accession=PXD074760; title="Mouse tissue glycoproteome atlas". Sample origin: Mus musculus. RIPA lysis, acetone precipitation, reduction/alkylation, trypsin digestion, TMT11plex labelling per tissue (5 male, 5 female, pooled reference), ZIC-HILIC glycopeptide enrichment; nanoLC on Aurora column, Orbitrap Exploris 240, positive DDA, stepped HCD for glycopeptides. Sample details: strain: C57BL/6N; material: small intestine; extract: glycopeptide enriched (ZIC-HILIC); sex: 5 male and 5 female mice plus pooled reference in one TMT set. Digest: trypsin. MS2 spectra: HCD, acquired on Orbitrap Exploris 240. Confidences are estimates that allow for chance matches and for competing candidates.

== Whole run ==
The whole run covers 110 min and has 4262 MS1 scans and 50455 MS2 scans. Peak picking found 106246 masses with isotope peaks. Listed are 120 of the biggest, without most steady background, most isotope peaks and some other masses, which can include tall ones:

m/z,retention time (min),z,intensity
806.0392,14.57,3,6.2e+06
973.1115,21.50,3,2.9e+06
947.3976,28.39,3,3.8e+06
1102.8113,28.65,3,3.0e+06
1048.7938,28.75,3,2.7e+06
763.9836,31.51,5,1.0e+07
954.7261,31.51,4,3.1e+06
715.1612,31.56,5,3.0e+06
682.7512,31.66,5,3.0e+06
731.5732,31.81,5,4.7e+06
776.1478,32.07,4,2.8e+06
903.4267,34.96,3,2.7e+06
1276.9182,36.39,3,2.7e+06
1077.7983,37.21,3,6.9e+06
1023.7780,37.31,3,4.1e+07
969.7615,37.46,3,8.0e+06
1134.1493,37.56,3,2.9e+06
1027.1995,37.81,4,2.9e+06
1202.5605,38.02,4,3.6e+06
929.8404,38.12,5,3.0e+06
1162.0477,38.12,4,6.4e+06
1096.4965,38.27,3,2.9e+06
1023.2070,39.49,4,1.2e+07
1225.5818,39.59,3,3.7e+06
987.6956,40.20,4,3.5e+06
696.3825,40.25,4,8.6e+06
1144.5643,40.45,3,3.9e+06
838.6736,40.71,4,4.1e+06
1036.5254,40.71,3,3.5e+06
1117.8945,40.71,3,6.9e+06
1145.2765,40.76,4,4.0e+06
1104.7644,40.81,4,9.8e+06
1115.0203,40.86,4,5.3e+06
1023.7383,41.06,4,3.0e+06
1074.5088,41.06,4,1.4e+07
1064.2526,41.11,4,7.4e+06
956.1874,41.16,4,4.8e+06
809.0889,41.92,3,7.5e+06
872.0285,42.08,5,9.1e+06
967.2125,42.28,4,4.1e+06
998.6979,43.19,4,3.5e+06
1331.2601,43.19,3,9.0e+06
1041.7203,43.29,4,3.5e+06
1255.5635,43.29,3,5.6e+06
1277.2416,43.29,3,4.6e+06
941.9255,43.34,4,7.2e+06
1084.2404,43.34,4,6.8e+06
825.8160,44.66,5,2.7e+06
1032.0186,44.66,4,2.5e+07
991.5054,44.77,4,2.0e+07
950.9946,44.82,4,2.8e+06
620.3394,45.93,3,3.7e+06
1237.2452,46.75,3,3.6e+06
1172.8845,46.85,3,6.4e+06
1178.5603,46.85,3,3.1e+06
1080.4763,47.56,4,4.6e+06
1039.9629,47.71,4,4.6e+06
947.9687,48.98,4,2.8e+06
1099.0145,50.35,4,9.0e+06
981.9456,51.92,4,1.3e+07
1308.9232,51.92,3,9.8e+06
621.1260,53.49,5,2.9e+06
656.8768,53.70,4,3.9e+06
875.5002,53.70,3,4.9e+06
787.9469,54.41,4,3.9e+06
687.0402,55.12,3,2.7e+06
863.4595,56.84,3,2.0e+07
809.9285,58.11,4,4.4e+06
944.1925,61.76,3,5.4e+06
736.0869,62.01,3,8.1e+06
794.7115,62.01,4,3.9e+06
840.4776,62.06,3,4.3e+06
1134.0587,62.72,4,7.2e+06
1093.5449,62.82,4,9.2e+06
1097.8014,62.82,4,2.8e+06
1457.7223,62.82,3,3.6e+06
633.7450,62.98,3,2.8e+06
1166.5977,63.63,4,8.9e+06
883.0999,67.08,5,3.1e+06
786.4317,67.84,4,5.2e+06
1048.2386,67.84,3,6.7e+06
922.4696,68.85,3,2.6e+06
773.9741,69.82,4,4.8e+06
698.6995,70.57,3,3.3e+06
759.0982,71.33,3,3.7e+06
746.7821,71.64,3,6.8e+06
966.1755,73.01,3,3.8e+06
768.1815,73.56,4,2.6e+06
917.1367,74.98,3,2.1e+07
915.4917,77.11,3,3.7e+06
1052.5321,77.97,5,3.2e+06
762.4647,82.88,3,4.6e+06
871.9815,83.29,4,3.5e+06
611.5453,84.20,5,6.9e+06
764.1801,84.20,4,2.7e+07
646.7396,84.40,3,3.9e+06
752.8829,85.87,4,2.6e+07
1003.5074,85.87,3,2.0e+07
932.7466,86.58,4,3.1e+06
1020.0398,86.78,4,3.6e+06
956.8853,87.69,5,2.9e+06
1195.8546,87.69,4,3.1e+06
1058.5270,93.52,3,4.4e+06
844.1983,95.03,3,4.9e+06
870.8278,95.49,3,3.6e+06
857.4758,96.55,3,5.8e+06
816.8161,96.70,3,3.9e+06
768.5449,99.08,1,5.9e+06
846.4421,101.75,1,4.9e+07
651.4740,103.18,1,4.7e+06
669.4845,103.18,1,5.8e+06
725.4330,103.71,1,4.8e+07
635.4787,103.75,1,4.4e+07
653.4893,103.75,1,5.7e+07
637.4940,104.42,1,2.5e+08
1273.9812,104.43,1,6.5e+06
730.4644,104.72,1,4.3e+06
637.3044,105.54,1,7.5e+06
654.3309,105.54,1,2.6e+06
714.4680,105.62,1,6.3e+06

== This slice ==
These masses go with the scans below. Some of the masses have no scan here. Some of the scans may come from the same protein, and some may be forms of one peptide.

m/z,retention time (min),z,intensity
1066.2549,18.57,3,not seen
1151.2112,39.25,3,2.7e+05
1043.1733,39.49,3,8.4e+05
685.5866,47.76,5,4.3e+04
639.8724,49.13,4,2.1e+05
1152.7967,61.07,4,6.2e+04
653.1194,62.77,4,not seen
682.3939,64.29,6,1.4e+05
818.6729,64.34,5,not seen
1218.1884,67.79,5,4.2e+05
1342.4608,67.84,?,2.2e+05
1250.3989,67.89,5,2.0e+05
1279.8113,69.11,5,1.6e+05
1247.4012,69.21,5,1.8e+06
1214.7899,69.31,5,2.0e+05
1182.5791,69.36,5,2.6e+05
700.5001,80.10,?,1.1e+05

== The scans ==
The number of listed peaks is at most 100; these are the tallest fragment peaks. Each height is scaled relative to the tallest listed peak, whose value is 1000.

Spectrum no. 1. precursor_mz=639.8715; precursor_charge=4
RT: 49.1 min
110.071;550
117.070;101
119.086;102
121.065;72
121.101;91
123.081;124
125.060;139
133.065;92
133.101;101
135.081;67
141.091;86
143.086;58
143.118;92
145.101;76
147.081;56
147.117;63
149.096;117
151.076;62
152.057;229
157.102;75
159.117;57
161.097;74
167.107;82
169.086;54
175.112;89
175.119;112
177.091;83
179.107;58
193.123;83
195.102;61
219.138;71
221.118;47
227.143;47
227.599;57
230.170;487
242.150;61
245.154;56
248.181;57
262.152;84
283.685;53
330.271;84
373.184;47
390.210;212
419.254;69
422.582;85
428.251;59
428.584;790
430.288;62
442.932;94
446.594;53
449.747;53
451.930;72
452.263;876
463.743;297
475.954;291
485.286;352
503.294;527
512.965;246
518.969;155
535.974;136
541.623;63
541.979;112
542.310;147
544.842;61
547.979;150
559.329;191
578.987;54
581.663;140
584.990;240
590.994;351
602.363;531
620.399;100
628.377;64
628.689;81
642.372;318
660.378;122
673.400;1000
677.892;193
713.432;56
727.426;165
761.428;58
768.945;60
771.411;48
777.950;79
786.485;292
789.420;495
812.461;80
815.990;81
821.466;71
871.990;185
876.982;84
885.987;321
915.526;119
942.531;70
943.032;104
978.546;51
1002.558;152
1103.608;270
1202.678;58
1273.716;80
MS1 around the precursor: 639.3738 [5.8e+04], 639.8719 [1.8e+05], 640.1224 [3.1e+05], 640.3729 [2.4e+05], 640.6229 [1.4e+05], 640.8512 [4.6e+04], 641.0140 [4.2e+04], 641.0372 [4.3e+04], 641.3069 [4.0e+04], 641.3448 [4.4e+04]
Proposed peptide: [TMT6plex]-SLETEHK[TMT6plex]AVTSEIAVLQSR
Estimated confidence: high, 99%
Labelled peaks:
imm. H	110.071
y1	175.119
cleaved tag	230.170
LQ internal	242.150
y2	262.152
y3-NH3	373.184
y3	390.210
VLQS internal	428.251
b7+++	428.584
b2	430.288
b8+++	452.263
b6++	463.743
b9+++	485.286
y4	503.294
b10+++	518.969
b11+++	547.979
b3	559.329
b12+++	590.994
y5	602.363
b13+++	628.689
b7++	642.372
b4	660.378
y6	673.400
b8++	677.892
b9++	727.426
a5	761.428
b10-H2O++	768.945
b5-H2O	771.411
b10++	777.950
y7	786.485
b5	789.420
b11-H2O++	812.461
y13++	815.990
b11++	821.466
b12-H2O++	876.982
b12++	885.987
y8	915.526
b13++	942.531
b13++ isotope	943.032
y9	1002.558
y10	1103.608
y11	1202.678
y12	1273.716

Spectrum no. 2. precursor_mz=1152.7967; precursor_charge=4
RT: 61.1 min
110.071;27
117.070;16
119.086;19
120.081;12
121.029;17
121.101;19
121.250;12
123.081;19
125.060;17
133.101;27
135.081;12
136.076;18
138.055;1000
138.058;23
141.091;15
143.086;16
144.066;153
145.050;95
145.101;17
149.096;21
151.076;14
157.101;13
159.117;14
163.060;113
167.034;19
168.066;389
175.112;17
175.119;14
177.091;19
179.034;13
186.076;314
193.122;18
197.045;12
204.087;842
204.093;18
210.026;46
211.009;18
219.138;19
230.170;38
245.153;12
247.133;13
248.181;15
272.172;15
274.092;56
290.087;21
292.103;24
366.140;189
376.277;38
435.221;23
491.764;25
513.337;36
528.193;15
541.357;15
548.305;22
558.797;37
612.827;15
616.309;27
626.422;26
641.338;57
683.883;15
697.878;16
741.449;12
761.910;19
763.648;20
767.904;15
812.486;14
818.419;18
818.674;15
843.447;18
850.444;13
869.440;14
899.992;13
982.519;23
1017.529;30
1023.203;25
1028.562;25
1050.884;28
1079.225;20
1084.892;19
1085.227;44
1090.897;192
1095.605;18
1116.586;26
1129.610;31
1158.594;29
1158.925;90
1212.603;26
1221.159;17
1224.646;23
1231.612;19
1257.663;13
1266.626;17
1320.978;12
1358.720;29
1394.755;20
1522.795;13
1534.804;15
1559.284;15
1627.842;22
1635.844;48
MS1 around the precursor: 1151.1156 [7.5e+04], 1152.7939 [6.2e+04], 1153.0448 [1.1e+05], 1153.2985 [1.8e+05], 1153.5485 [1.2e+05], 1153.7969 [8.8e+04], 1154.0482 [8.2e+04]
Proposed peptide: [TMT6plex]-DEIGNVSTSHLLILDDSVEMEIRPR with an N-glycan of about 1541 Da, composition not settled
Estimated confidence: fairly high, 90%
Labelled peaks:
imm. H	110.071
ox HexNAc fragment	138.055
ox HexNAc fragment	144.066
ox HexNAc-2H2O	168.066
y1	175.119
ox HexNAc-H2O	186.076
ox HexNAc	204.087
cleaved tag	230.170
y2	272.172
ox HexHexNAc	366.140
ox Hex2HexNAc	528.193
y4	541.357
y9++	558.797
y10++	616.309
Y1++++	818.419
Y1++++ isotope	818.674
y14++	843.447
y15++	899.992
Y0+++	1023.203
Y1+++	1090.897
y9	1116.586
Y2+++	1158.594
Y2+++ isotope	1158.925
Y3+++	1212.603
y10	1231.612
Y4+++	1266.626
Y1++	1635.844

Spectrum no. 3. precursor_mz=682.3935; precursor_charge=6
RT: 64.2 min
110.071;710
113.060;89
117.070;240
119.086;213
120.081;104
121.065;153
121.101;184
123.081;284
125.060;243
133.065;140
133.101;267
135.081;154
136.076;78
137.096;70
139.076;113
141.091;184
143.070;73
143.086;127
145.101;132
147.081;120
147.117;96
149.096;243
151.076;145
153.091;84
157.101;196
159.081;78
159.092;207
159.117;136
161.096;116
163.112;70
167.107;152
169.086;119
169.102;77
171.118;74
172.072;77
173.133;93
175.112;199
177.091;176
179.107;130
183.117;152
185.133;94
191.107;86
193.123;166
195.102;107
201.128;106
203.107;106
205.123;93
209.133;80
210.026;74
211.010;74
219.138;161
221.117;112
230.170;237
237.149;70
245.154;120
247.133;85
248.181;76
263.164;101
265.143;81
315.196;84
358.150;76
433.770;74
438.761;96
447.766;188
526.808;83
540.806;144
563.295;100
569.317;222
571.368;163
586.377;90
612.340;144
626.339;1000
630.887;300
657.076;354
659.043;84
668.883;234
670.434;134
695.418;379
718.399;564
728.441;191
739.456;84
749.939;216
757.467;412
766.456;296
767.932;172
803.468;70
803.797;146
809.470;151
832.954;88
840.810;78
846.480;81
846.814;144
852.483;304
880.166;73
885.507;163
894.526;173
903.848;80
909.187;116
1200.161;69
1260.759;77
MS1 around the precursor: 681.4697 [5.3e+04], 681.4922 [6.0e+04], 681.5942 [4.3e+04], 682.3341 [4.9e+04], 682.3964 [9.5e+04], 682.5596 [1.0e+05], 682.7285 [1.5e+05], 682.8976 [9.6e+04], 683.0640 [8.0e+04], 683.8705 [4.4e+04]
Proposed peptide: [TMT6plex]-VIEVSHWGNIAVEENVDLK[TMT6plex]HTGAVLK[TMT6plex]GPFSR
Estimated confidence: high, 99%
Labelled peaks:
imm. H	110.071
imm. F	120.081
imm. W	159.092
GN internal	172.072
cleaved tag	230.170
WGN internal	358.150
b6-H2O++	438.761
b6++	447.766
b7++	540.806
y5	563.295
b8++	569.317
b3	571.368
DLK[TMT6plex] internal	586.377
b9++	626.339
y10++	630.887
y14+++	657.076
b4	670.434
y15+++	695.418
b11++	718.399
y16+++	728.441
b5-H2O	739.456
y12++	749.939
b5	757.467
y17+++	766.456
b12++	767.932
y18+++	809.470
y19+++	852.483
y20+++	885.507
b6	894.526
y21+++	909.187
y10	1260.759

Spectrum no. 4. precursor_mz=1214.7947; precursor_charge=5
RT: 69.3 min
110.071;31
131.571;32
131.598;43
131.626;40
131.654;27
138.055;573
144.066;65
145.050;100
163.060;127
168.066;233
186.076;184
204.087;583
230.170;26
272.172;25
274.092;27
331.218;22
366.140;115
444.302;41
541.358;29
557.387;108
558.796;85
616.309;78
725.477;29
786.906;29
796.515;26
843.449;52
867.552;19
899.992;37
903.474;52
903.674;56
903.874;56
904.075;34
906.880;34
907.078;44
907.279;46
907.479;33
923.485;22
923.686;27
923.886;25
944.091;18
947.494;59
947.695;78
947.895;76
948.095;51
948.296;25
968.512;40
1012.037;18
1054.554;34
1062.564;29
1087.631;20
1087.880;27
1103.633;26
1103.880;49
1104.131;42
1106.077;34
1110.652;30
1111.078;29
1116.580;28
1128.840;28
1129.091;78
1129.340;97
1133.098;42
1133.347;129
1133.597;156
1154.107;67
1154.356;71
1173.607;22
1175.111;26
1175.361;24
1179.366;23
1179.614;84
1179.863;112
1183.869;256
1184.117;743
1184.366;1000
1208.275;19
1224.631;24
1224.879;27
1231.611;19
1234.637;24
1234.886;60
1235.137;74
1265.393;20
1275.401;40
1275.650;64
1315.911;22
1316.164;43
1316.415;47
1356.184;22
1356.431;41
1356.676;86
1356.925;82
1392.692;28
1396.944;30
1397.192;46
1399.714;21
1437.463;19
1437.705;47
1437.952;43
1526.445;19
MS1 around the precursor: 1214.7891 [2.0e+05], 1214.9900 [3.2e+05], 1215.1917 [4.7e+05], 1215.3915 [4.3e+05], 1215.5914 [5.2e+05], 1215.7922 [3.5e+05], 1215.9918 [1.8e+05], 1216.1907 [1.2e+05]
Proposed peptide: [TMT6plex]-TILPAAAQDVYYRDEIGNVSTSHLLILDDSVEMEIRPR plus an N-glycan near 1541 Da; its composition is open
Estimated confidence: fairly high, 90%
Labelled peaks:
imm. H	110.071
ox HexNAc fragment	138.055
ox HexNAc fragment	144.066
ox HexNAc-2H2O	168.066
ox HexNAc-H2O	186.076
ox HexNAc	204.087
cleaved tag	230.170
y2	272.172
b1	331.218
ox HexHexNAc	366.140
b2	444.302
y4	541.358
b3	557.387
y9++	558.796
y10++	616.309
b5	725.477
y13++	786.906
b6	796.515
y14++	843.449
b7	867.552
y15++	899.992
b15++	968.512
y17++	1012.037
y18++	1062.564
y19++	1106.077
y9	1116.580
Y0++++	1133.098
Y0++++ isotope	1133.347
Y0++++ 2nd isotope	1133.597
Y1++++	1183.869
Y1++++ isotope	1184.117
Y1++++ 2nd isotope	1184.366
y10	1231.611
Y2++++	1234.637
Y2++++ isotope	1234.886
Y2++++ 2nd isotope	1235.137
Y5++++	1356.184
Y5++++ isotope	1356.431
Y5++++ 2nd isotope	1356.676
Y5++++ 3rd isotope	1356.925

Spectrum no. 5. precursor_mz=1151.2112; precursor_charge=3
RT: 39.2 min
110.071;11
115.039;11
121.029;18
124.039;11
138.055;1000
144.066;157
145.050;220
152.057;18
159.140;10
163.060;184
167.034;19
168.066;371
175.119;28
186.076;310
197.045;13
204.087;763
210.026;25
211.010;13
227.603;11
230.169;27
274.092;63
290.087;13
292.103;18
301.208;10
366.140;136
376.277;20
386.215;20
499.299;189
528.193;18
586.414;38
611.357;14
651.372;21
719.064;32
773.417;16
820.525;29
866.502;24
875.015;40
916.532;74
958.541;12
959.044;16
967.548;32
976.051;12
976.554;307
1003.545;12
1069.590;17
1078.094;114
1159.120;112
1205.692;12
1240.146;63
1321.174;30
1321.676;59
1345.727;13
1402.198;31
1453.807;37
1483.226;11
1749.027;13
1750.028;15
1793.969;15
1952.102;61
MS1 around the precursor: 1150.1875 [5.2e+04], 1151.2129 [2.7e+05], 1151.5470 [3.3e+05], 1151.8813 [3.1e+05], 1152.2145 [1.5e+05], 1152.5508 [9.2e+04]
Proposed peptide: [TMT6plex]-TNVSK[TMT6plex]FDLPNR plus an N-glycan near 1703 Da; its composition is open
Estimated confidence: fairly high, 90%
Labelled peaks:
ox HexNAc fragment	138.055
ox HexNAc fragment	144.066
ox HexNAc-2H2O	168.066
y1	175.119
ox HexNAc-H2O	186.076
ox HexNAc	204.087
cleaved tag	230.169
ox HexHexNAc	366.140
y3	386.215
y4	499.299
ox Hex2HexNAc	528.193
Y1+++	651.372
Y2+++	719.064
Y0++	875.015
Y1++	976.554
Y2++	1078.094
Y3++	1159.120
y8	1205.692
Y4++	1240.146
Y5++	1321.174
Y5++ isotope	1321.676
Y0	1749.027
Y0 isotope	1750.028
Y1	1952.102

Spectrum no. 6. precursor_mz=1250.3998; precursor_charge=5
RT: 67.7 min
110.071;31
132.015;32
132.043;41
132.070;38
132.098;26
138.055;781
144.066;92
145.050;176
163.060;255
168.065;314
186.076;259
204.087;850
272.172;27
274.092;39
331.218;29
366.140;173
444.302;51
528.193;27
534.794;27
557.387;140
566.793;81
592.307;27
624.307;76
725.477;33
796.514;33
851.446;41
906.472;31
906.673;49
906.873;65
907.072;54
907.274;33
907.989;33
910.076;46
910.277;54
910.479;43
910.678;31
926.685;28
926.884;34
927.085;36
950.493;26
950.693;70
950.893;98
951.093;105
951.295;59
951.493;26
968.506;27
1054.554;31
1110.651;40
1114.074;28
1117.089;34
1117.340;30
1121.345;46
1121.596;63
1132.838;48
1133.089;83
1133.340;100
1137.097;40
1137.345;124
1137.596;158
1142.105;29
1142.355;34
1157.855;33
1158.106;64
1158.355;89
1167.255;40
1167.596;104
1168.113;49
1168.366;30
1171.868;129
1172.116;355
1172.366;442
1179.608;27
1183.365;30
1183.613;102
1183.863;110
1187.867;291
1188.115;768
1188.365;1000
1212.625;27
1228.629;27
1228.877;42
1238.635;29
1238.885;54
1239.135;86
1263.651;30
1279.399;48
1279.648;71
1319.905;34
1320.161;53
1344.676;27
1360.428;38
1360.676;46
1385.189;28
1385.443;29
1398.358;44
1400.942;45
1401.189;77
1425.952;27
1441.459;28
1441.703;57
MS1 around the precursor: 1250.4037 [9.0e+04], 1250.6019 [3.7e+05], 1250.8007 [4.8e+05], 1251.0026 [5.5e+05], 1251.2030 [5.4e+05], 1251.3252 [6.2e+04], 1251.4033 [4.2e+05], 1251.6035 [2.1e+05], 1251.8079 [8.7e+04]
Proposed peptide: [TMT6plex]-TILPAAAQDVYYRDEIGN[Glycan:HexNAc2Hex8]VSTSHLLILDDSVEM[Oxidation]EIRPR
Estimated confidence: fairly high, 90%
Labelled peaks:
imm. H	110.071
ox HexNAc fragment	138.055
ox HexNAc fragment	144.066
ox HexNAc-2H2O	168.065
ox HexNAc-H2O	186.076
ox HexNAc	204.087
y2	272.172
b1	331.218
ox HexHexNAc	366.140
b2	444.302
ox Hex2HexNAc	528.193
y9-CH4SO++	534.794
b3	557.387
y9++	566.793
y10-CH4SO++	592.307
y10++	624.307
b5	725.477
b6	796.514
y14++	851.446
y15++	907.989
Y1^5	950.493
Y1^5 isotope	950.693
Y1^5 2nd isotope	950.893
Y1^5 3rd isotope	951.093
b15++	968.506
y19++	1114.074
Y0++++	1137.097
Y0++++ isotope	1137.345
Y0++++ 2nd isotope	1137.596
y10-CH4SO	1183.613
Y1++++	1187.867
Y1++++ isotope	1188.115
Y1++++ 2nd isotope	1188.365
Y2++++	1238.635
Y2++++ isotope	1238.885
Y2++++ 2nd isotope	1239.135

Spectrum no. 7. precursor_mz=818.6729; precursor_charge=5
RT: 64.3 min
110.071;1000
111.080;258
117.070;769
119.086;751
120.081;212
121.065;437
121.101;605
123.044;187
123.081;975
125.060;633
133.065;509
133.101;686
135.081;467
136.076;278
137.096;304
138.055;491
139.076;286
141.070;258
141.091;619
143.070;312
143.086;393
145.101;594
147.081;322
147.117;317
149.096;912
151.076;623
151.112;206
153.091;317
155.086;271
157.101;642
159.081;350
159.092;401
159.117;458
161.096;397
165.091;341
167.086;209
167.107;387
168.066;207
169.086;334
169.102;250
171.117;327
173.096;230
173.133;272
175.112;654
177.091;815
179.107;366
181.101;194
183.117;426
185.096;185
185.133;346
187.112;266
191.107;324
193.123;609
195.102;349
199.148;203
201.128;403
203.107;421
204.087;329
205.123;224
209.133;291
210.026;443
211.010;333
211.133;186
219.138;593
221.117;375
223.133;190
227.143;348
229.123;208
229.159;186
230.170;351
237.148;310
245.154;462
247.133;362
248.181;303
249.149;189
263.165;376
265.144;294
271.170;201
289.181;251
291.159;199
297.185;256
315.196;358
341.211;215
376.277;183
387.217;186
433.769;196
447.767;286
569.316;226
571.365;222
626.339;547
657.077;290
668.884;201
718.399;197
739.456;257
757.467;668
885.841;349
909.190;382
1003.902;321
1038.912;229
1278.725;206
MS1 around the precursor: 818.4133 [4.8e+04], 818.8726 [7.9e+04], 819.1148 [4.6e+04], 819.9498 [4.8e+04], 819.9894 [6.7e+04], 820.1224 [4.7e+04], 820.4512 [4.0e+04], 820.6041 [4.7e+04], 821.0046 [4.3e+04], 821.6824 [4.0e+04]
The same neutral mass as scan 3, at another charge and at about the same time. Shared peaks include scan 3's b3, b5, b6++, b8++, b9++, b11++, y14+++ and y21+++.
Proposed peptide: [TMT6plex]-VIEVSHWGNIAVEENVDLK[TMT6plex]HTGAVLK[TMT6plex]GPFSR
Estimated confidence: fairly high, 90%
Labelled peaks:
imm. H	110.071
imm. F	120.081
imm. W	159.092
cleaved tag	230.170
b6++	447.767
b8++	569.316
b3	571.365
b9++	626.339
y14+++	657.077
b11++	718.399
b5-H2O	739.456
b5	757.467
y21+++	909.190
y24+++	1003.902

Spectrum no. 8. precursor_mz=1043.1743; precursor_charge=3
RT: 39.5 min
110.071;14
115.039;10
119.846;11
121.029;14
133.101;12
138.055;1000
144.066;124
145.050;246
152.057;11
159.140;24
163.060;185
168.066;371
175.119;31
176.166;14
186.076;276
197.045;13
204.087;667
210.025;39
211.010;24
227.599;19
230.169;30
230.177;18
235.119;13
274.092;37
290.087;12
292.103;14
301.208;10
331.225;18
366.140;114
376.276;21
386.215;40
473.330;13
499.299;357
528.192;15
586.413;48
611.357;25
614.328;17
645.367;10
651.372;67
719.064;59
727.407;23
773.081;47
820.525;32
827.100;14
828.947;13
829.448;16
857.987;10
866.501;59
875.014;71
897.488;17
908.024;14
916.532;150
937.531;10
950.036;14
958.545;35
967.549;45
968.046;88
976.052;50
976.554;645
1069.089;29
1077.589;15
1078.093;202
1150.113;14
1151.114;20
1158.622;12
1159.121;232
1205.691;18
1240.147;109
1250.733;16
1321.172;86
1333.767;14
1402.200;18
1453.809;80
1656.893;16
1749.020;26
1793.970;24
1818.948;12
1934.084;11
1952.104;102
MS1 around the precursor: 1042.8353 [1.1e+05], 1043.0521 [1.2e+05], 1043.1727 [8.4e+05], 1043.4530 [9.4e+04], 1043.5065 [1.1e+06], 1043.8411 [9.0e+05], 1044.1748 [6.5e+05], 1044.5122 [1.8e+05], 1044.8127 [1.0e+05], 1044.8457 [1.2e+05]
Proposed peptide: [TMT6plex]-TNVSK[TMT6plex]FDLPNR with an N-glycan of about 1379 Da, composition not settled
Estimated confidence: fairly high, 90%
Labelled peaks:
ox HexNAc fragment	138.055
ox HexNAc fragment	144.066
ox HexNAc-2H2O	168.066
y1	175.119
ox HexNAc-H2O	186.076
ox HexNAc	204.087
cleaved tag	230.169
ox HexHexNAc	366.140
y3	386.215
y4	499.299
ox Hex2HexNAc	528.192
y5	614.328
Y1+++	651.372
Y2+++	719.064
Y3+++	773.081
Y4+++	827.100
Y0++	875.014
Y1++	976.554
Y2++	1078.093
Y3++	1159.121
y8	1205.691
Y4++	1240.147
b7	1250.733
Y5++	1321.172
Y0	1749.020
Y1	1952.104

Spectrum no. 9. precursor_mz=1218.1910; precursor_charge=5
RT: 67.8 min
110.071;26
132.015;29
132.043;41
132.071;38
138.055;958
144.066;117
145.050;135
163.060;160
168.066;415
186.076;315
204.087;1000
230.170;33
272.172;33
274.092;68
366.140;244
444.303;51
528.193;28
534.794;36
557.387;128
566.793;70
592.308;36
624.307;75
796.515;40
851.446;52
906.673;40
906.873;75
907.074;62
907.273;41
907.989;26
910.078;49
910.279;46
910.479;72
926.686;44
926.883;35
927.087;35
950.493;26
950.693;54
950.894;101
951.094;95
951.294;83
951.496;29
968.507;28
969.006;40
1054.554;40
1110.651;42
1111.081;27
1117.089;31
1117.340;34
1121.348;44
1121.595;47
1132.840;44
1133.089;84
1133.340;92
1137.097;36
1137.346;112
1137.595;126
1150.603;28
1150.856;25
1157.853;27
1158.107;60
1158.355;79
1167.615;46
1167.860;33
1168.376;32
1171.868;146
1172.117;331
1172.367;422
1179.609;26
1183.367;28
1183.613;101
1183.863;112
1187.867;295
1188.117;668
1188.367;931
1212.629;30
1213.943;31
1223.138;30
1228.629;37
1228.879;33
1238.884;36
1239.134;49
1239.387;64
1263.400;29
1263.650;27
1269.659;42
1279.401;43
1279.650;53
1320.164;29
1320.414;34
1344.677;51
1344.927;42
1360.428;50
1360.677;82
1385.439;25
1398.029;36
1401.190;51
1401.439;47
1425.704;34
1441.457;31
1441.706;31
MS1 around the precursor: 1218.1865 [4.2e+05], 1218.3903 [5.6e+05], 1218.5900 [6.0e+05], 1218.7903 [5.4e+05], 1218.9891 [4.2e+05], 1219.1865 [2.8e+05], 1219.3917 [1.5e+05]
Proposed peptide: [TMT6plex]-TILPAAAQDVYYRDEIGNVSTSHLLILDDSVEM[Oxidation]EIRPR with an N-glycan of about 1541 Da, composition not settled, taking the precursor as the M+1 isotope peak
Estimated confidence: fairly high, 90%
Labelled peaks:
imm. H	110.071
ox HexNAc fragment	138.055
ox HexNAc fragment	144.066
ox HexNAc-2H2O	168.066
ox HexNAc-H2O	186.076
ox HexNAc	204.087
cleaved tag	230.170
y2	272.172
ox HexHexNAc	366.140
b2	444.303
ox Hex2HexNAc	528.193
y9-CH4SO++	534.794
b3	557.387
y9++	566.793
y10-CH4SO++	592.308
y10++	624.307
b6	796.515
y14++	851.446
y15++	907.989
Y1^5	950.493
Y1^5 isotope	950.693
Y1^5 2nd isotope	950.894
Y1^5 3rd isotope	951.094
b15++	968.507
b15++ isotope	969.006
Y0++++	1137.097
Y0++++ isotope	1137.346
Y0++++ 2nd isotope	1137.595
b30+++	1167.615
y10-CH4SO	1183.613
Y1++++	1187.867
Y1++++ isotope	1188.117
Y1++++ 2nd isotope	1188.367

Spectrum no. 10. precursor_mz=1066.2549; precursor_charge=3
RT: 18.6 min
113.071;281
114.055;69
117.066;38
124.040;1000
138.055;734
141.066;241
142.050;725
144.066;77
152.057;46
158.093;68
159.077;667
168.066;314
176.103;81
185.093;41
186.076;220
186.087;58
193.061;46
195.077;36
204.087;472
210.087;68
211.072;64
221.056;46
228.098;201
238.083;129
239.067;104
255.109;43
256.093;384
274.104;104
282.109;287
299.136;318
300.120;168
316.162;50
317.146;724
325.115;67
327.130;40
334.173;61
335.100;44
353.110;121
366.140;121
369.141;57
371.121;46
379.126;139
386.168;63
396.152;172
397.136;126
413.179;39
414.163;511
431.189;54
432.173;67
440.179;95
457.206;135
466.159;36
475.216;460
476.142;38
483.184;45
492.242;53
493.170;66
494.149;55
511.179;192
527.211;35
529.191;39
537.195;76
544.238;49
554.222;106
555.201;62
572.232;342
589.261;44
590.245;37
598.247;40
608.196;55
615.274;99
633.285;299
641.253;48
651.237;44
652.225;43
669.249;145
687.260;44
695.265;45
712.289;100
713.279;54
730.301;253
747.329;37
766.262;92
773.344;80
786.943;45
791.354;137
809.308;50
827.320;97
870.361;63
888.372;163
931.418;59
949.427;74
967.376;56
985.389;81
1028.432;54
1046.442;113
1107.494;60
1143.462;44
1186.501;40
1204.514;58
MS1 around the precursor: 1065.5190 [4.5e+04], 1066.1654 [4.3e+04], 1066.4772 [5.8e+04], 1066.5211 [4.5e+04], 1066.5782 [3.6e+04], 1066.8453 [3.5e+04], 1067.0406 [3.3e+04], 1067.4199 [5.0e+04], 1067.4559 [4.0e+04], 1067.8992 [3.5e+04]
Proposed peptide: unassigned

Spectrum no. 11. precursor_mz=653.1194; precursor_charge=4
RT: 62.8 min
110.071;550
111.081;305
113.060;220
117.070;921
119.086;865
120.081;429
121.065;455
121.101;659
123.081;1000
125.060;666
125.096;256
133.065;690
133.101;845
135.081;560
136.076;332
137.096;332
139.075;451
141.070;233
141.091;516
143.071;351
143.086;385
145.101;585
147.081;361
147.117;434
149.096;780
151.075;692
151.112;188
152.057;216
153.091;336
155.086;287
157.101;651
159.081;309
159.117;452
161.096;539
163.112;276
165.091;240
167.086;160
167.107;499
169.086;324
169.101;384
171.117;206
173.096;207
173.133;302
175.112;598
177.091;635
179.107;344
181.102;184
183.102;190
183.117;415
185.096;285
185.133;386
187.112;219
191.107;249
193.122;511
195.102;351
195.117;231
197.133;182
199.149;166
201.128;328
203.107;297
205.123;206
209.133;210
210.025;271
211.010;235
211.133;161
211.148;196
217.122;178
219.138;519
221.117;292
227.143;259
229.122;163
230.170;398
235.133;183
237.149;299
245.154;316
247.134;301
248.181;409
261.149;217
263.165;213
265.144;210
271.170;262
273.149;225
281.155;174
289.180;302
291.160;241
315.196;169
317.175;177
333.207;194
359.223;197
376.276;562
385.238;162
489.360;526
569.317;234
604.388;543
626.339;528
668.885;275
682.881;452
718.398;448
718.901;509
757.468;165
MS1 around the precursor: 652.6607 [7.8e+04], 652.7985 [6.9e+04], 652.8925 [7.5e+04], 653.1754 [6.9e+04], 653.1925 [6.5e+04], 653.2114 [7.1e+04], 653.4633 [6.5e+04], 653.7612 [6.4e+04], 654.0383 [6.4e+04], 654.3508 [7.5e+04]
Against scan 3, this peptide measures about 1479.87 Da lighter. Shared peaks include that scan's b5, b8++, b9++ and b11++.
Proposed peptide: [TMT6plex]-VIEVSHWGNIAVEENVDLK[TMT6plex]
Estimated confidence: fairly high, 90%
Labelled peaks:
imm. H	110.071
cleaved tag	230.170
y1	376.276
y2	489.360
b8++	569.317
y3	604.388
b9++	626.339
b10++	682.881
b11++	718.398
b11++ isotope	718.901
b5	757.468

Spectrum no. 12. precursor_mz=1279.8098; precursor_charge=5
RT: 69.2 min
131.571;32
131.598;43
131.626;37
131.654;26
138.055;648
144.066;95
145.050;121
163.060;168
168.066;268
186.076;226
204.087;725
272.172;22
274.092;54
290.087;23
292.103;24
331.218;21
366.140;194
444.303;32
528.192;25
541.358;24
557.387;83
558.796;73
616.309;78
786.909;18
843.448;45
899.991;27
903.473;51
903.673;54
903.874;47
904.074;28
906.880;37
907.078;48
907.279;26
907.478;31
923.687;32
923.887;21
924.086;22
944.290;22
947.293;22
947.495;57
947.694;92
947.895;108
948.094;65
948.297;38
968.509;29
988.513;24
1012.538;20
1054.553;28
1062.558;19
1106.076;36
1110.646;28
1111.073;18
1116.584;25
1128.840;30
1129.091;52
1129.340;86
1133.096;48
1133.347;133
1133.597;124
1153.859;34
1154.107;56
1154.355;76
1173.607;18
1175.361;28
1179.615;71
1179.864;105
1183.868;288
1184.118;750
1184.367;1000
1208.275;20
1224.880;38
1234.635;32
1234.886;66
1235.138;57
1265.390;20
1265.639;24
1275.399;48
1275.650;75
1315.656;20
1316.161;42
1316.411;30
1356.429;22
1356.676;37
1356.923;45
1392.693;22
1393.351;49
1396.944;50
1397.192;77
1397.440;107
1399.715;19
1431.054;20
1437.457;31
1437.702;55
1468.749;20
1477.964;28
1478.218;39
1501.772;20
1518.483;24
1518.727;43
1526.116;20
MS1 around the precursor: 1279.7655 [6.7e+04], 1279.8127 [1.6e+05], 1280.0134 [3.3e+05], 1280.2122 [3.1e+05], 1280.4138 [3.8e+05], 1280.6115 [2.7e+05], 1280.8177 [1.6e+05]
Proposed peptide: [TMT6plex]-TILPAAAQDVYYRDEIGNVSTSHLLILDDSVEMEIRPR plus an N-glycan near 1865 Da; its composition is open, taking the precursor as the M+1 isotope peak
Estimated confidence: fairly high, 90%
Labelled peaks:
ox HexNAc fragment	138.055
ox HexNAc fragment	144.066
ox HexNAc-2H2O	168.066
ox HexNAc-H2O	186.076
ox HexNAc	204.087
y2	272.172
b1	331.218
ox HexHexNAc	366.140
b2	444.303
ox Hex2HexNAc	528.192
y4	541.358
b3	557.387
y9++	558.796
y10++	616.309
y13++	786.909
y14++	843.448
y15++	899.991
Y1^5	947.293
Y1^5 isotope	947.495
Y1^5 2nd isotope	947.694
Y1^5 3rd isotope	947.895
b15++	968.509
y18++	1062.558
y19++	1106.076
b9	1110.646
y9	1116.584
Y0++++	1133.096
Y0++++ isotope	1133.347
Y0++++ 2nd isotope	1133.597
Y1++++	1183.868
Y1++++ isotope	1184.118
Y1++++ 2nd isotope	1184.367
Y2++++	1234.635
Y2++++ isotope	1234.886
Y2++++ 2nd isotope	1235.138
Y4++++	1315.656

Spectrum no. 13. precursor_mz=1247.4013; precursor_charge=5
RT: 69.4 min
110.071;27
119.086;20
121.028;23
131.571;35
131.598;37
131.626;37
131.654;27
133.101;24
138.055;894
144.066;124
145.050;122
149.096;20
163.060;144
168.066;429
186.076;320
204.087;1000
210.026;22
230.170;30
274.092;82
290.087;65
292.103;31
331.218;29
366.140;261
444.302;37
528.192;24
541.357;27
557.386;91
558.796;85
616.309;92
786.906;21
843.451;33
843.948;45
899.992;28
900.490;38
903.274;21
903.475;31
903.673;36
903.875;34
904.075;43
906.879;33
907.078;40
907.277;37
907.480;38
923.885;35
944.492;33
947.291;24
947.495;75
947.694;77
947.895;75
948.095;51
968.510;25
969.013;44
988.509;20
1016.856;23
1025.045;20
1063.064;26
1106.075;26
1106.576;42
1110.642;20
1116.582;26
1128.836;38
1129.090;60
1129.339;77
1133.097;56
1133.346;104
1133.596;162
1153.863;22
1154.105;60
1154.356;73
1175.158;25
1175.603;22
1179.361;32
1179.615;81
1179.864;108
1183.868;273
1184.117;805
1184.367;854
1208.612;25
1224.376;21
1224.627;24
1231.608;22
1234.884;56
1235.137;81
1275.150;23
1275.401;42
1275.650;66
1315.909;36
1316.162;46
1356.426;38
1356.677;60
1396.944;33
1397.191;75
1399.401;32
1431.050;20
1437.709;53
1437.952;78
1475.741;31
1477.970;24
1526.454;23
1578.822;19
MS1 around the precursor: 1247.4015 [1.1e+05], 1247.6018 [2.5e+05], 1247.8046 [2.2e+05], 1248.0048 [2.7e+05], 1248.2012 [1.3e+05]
Proposed peptide: [TMT6plex]-TILPAAAQDVYYRDEIGNVSTSHLLILDDSVEMEIRPR with an N-glycan of about 1703 Da, composition not settled, taking the precursor as the M+1 isotope peak
Estimated confidence: fairly high, 90%
Labelled peaks:
imm. H	110.071
ox HexNAc fragment	138.055
ox HexNAc fragment	144.066
ox HexNAc-2H2O	168.066
ox HexNAc-H2O	186.076
ox HexNAc	204.087
cleaved tag	230.170
b1	331.218
ox HexHexNAc	366.140
b2	444.302
ox Hex2HexNAc	528.192
y4	541.357
b3	557.386
y9++	558.796
y10++	616.309
y13++	786.906
y14++	843.451
y14++ isotope	843.948
y15++	899.992
y15++ isotope	900.490
Y1^5	947.291
Y1^5 isotope	947.495
Y1^5 2nd isotope	947.694
Y1^5 3rd isotope	947.895
b15++	968.510
b15++ isotope	969.013
b16++	1025.045
y19++	1106.075
y19++ isotope	1106.576
b9	1110.642
y9	1116.582
Y0++++	1133.097
Y0++++ isotope	1133.346
Y0++++ 2nd isotope	1133.596
Y1++++	1183.868
Y1++++ isotope	1184.117
Y1++++ 2nd isotope	1184.367
y10	1231.608
Y3++++	1275.150
Y3++++ isotope	1275.401
Y3++++ 2nd isotope	1275.650

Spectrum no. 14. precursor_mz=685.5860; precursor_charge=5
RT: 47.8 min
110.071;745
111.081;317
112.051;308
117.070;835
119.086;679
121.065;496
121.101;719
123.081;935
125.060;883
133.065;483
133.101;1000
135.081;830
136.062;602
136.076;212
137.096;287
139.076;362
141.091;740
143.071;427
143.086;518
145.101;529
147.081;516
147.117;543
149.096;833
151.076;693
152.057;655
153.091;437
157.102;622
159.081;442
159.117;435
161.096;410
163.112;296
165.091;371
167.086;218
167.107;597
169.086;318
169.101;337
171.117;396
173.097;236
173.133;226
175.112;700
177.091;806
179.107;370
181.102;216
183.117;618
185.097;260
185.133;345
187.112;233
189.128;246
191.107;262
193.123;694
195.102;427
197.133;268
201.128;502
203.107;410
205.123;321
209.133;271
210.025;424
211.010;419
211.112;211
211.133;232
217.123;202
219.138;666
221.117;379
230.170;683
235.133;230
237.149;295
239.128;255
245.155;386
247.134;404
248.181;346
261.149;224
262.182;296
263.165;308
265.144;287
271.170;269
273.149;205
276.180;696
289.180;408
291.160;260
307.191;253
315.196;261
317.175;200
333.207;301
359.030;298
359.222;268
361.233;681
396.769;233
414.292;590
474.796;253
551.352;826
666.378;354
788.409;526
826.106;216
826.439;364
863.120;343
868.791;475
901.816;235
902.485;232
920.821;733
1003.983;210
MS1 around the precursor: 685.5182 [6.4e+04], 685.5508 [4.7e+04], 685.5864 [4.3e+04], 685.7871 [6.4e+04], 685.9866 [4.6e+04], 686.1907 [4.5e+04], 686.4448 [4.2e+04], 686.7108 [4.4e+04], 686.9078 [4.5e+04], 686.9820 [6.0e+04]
Proposed peptide: [TMT6plex]-LAHLGVQIK[TMT6plex]GEDEEDNNLEVRETK[TMT6plex]
Estimated confidence: fairly high, 90%
Labelled peaks:
imm. H	110.071
cleaved tag	230.170
b3++	276.180
b5++	361.233
b2	414.292
b7++	474.796
b3	551.352
y9++	666.378
y11++	788.409
y17+++	826.106
y17+++ isotope	826.439
y18+++	868.791
y19+++	901.816
y20+++	920.821

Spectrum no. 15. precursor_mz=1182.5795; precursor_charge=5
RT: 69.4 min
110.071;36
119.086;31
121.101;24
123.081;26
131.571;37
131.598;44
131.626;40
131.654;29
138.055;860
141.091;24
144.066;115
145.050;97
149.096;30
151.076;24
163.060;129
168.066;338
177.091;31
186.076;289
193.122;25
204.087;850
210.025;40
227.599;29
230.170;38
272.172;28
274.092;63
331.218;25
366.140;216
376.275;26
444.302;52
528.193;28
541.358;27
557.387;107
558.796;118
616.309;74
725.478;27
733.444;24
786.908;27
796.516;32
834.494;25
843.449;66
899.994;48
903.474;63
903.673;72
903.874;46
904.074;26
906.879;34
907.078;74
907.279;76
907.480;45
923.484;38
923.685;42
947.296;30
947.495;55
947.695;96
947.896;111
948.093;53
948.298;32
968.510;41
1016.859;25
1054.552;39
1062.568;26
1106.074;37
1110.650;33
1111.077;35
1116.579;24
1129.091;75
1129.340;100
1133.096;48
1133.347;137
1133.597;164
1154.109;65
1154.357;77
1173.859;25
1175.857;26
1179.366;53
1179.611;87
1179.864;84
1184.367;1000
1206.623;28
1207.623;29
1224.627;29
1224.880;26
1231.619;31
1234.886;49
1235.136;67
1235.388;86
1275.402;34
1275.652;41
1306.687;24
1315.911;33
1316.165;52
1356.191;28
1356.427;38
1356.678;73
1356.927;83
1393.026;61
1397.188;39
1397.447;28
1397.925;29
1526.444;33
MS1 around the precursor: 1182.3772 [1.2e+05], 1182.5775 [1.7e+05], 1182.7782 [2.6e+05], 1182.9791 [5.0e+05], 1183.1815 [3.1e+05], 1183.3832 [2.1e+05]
Proposed peptide: [TMT6plex]-TILPAAAQDVYYRDEIGN[Glycan:HexNAc2Hex6]VSTSHLLILDDSVEMEIRPR as its M+1 isotope
Estimated confidence: fairly high, 90%
Labelled peaks:
imm. H	110.071
ox HexNAc fragment	138.055
ox HexNAc fragment	144.066
ox HexNAc-2H2O	168.066
ox HexNAc-H2O	186.076
ox HexNAc	204.087
cleaved tag	230.170
y2	272.172
b1	331.218
ox HexHexNAc	366.140
b2	444.302
ox Hex2HexNAc	528.193
y4	541.358
b3	557.387
y9++	558.796
y10++	616.309
b5	725.478
y13++	786.908
b6	796.516
y14++	843.449
y15++	899.994
Y1^5	947.296
Y1^5 isotope	947.495
Y1^5 2nd isotope	947.695
Y1^5 3rd isotope	947.896
b15++	968.510
y18++	1062.568
y19++	1106.074
y9	1116.579
Y0++++	1133.096
Y0++++ isotope	1133.347
Y0++++ 2nd isotope	1133.597
y10	1231.619

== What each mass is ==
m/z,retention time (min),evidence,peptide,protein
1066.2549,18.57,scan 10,unassigned,-
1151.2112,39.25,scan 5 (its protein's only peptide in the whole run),"[TMT6plex]-TNVSK[TMT6plex]FDLPNR with an N-glycan of about 1703 Da, composition not settled",Srl (rests on one peptide)
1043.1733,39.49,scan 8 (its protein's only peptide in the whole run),"[TMT6plex]-TNVSK[TMT6plex]FDLPNR, glycosylated (about 1379 Da of glycan, composition uncertain)",Srl (rests on one peptide)
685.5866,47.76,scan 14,[TMT6plex]-LAHLGVQIK[TMT6plex]GEDEEDNNLEVRETK[TMT6plex],Rpn1
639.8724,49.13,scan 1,[TMT6plex]-SLETEHK[TMT6plex]AVTSEIAVLQSR,Rpn1
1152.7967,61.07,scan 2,"[TMT6plex]-DEIGNVSTSHLLILDDSVEMEIRPR, glycosylated (about 1541 Da of glycan, composition uncertain)",Rpn1
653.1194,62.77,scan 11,[TMT6plex]-VIEVSHWGNIAVEENVDLK[TMT6plex],Rpn1
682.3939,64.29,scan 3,[TMT6plex]-VIEVSHWGNIAVEENVDLK[TMT6plex]HTGAVLK[TMT6plex]GPFSR,Rpn1
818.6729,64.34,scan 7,[TMT6plex]-VIEVSHWGNIAVEENVDLK[TMT6plex]HTGAVLK[TMT6plex]GPFSR,Rpn1
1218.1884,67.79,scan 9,"[TMT6plex]-TILPAAAQDVYYRDEIGNVSTSHLLILDDSVEM[Oxidation]EIRPR plus an N-glycan near 1541 Da; its composition is open, taking the precursor as the M+1 isotope peak",Rpn1
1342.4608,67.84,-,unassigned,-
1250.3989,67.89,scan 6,[TMT6plex]-TILPAAAQDVYYRDEIGN[Glycan:HexNAc2Hex8]VSTSHLLILDDSVEM[Oxidation]EIRPR,Rpn1
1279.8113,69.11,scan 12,"[TMT6plex]-TILPAAAQDVYYRDEIGNVSTSHLLILDDSVEMEIRPR carrying about 1865 Da of N-glycan of unsettled composition, taking the precursor as the M+1 isotope peak",Rpn1
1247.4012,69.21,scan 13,"[TMT6plex]-TILPAAAQDVYYRDEIGNVSTSHLLILDDSVEMEIRPR, glycosylated (about 1703 Da of glycan, composition uncertain), taking the precursor as the M+1 isotope peak",Rpn1
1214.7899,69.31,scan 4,"[TMT6plex]-TILPAAAQDVYYRDEIGNVSTSHLLILDDSVEMEIRPR with an N-glycan of about 1541 Da, composition not settled",Rpn1
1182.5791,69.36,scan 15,[TMT6plex]-TILPAAAQDVYYRDEIGN[Glycan:HexNAc2Hex6]VSTSHLLILDDSVEMEIRPR as its M+1 isotope,Rpn1
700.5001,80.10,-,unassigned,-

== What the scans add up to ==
- Scans 1, 2, 3, 4, 6, 7, 9, 11, 12, 13, 14 and 15: 6 peptides of Dolichyl-diphosphooligosaccharide--protein glycosyltransferase subunit 1 (Rpn1, Q91YQ5). These scans cover residues 82-105, 234-264, 283-320 and 519-537 of its 608 residues.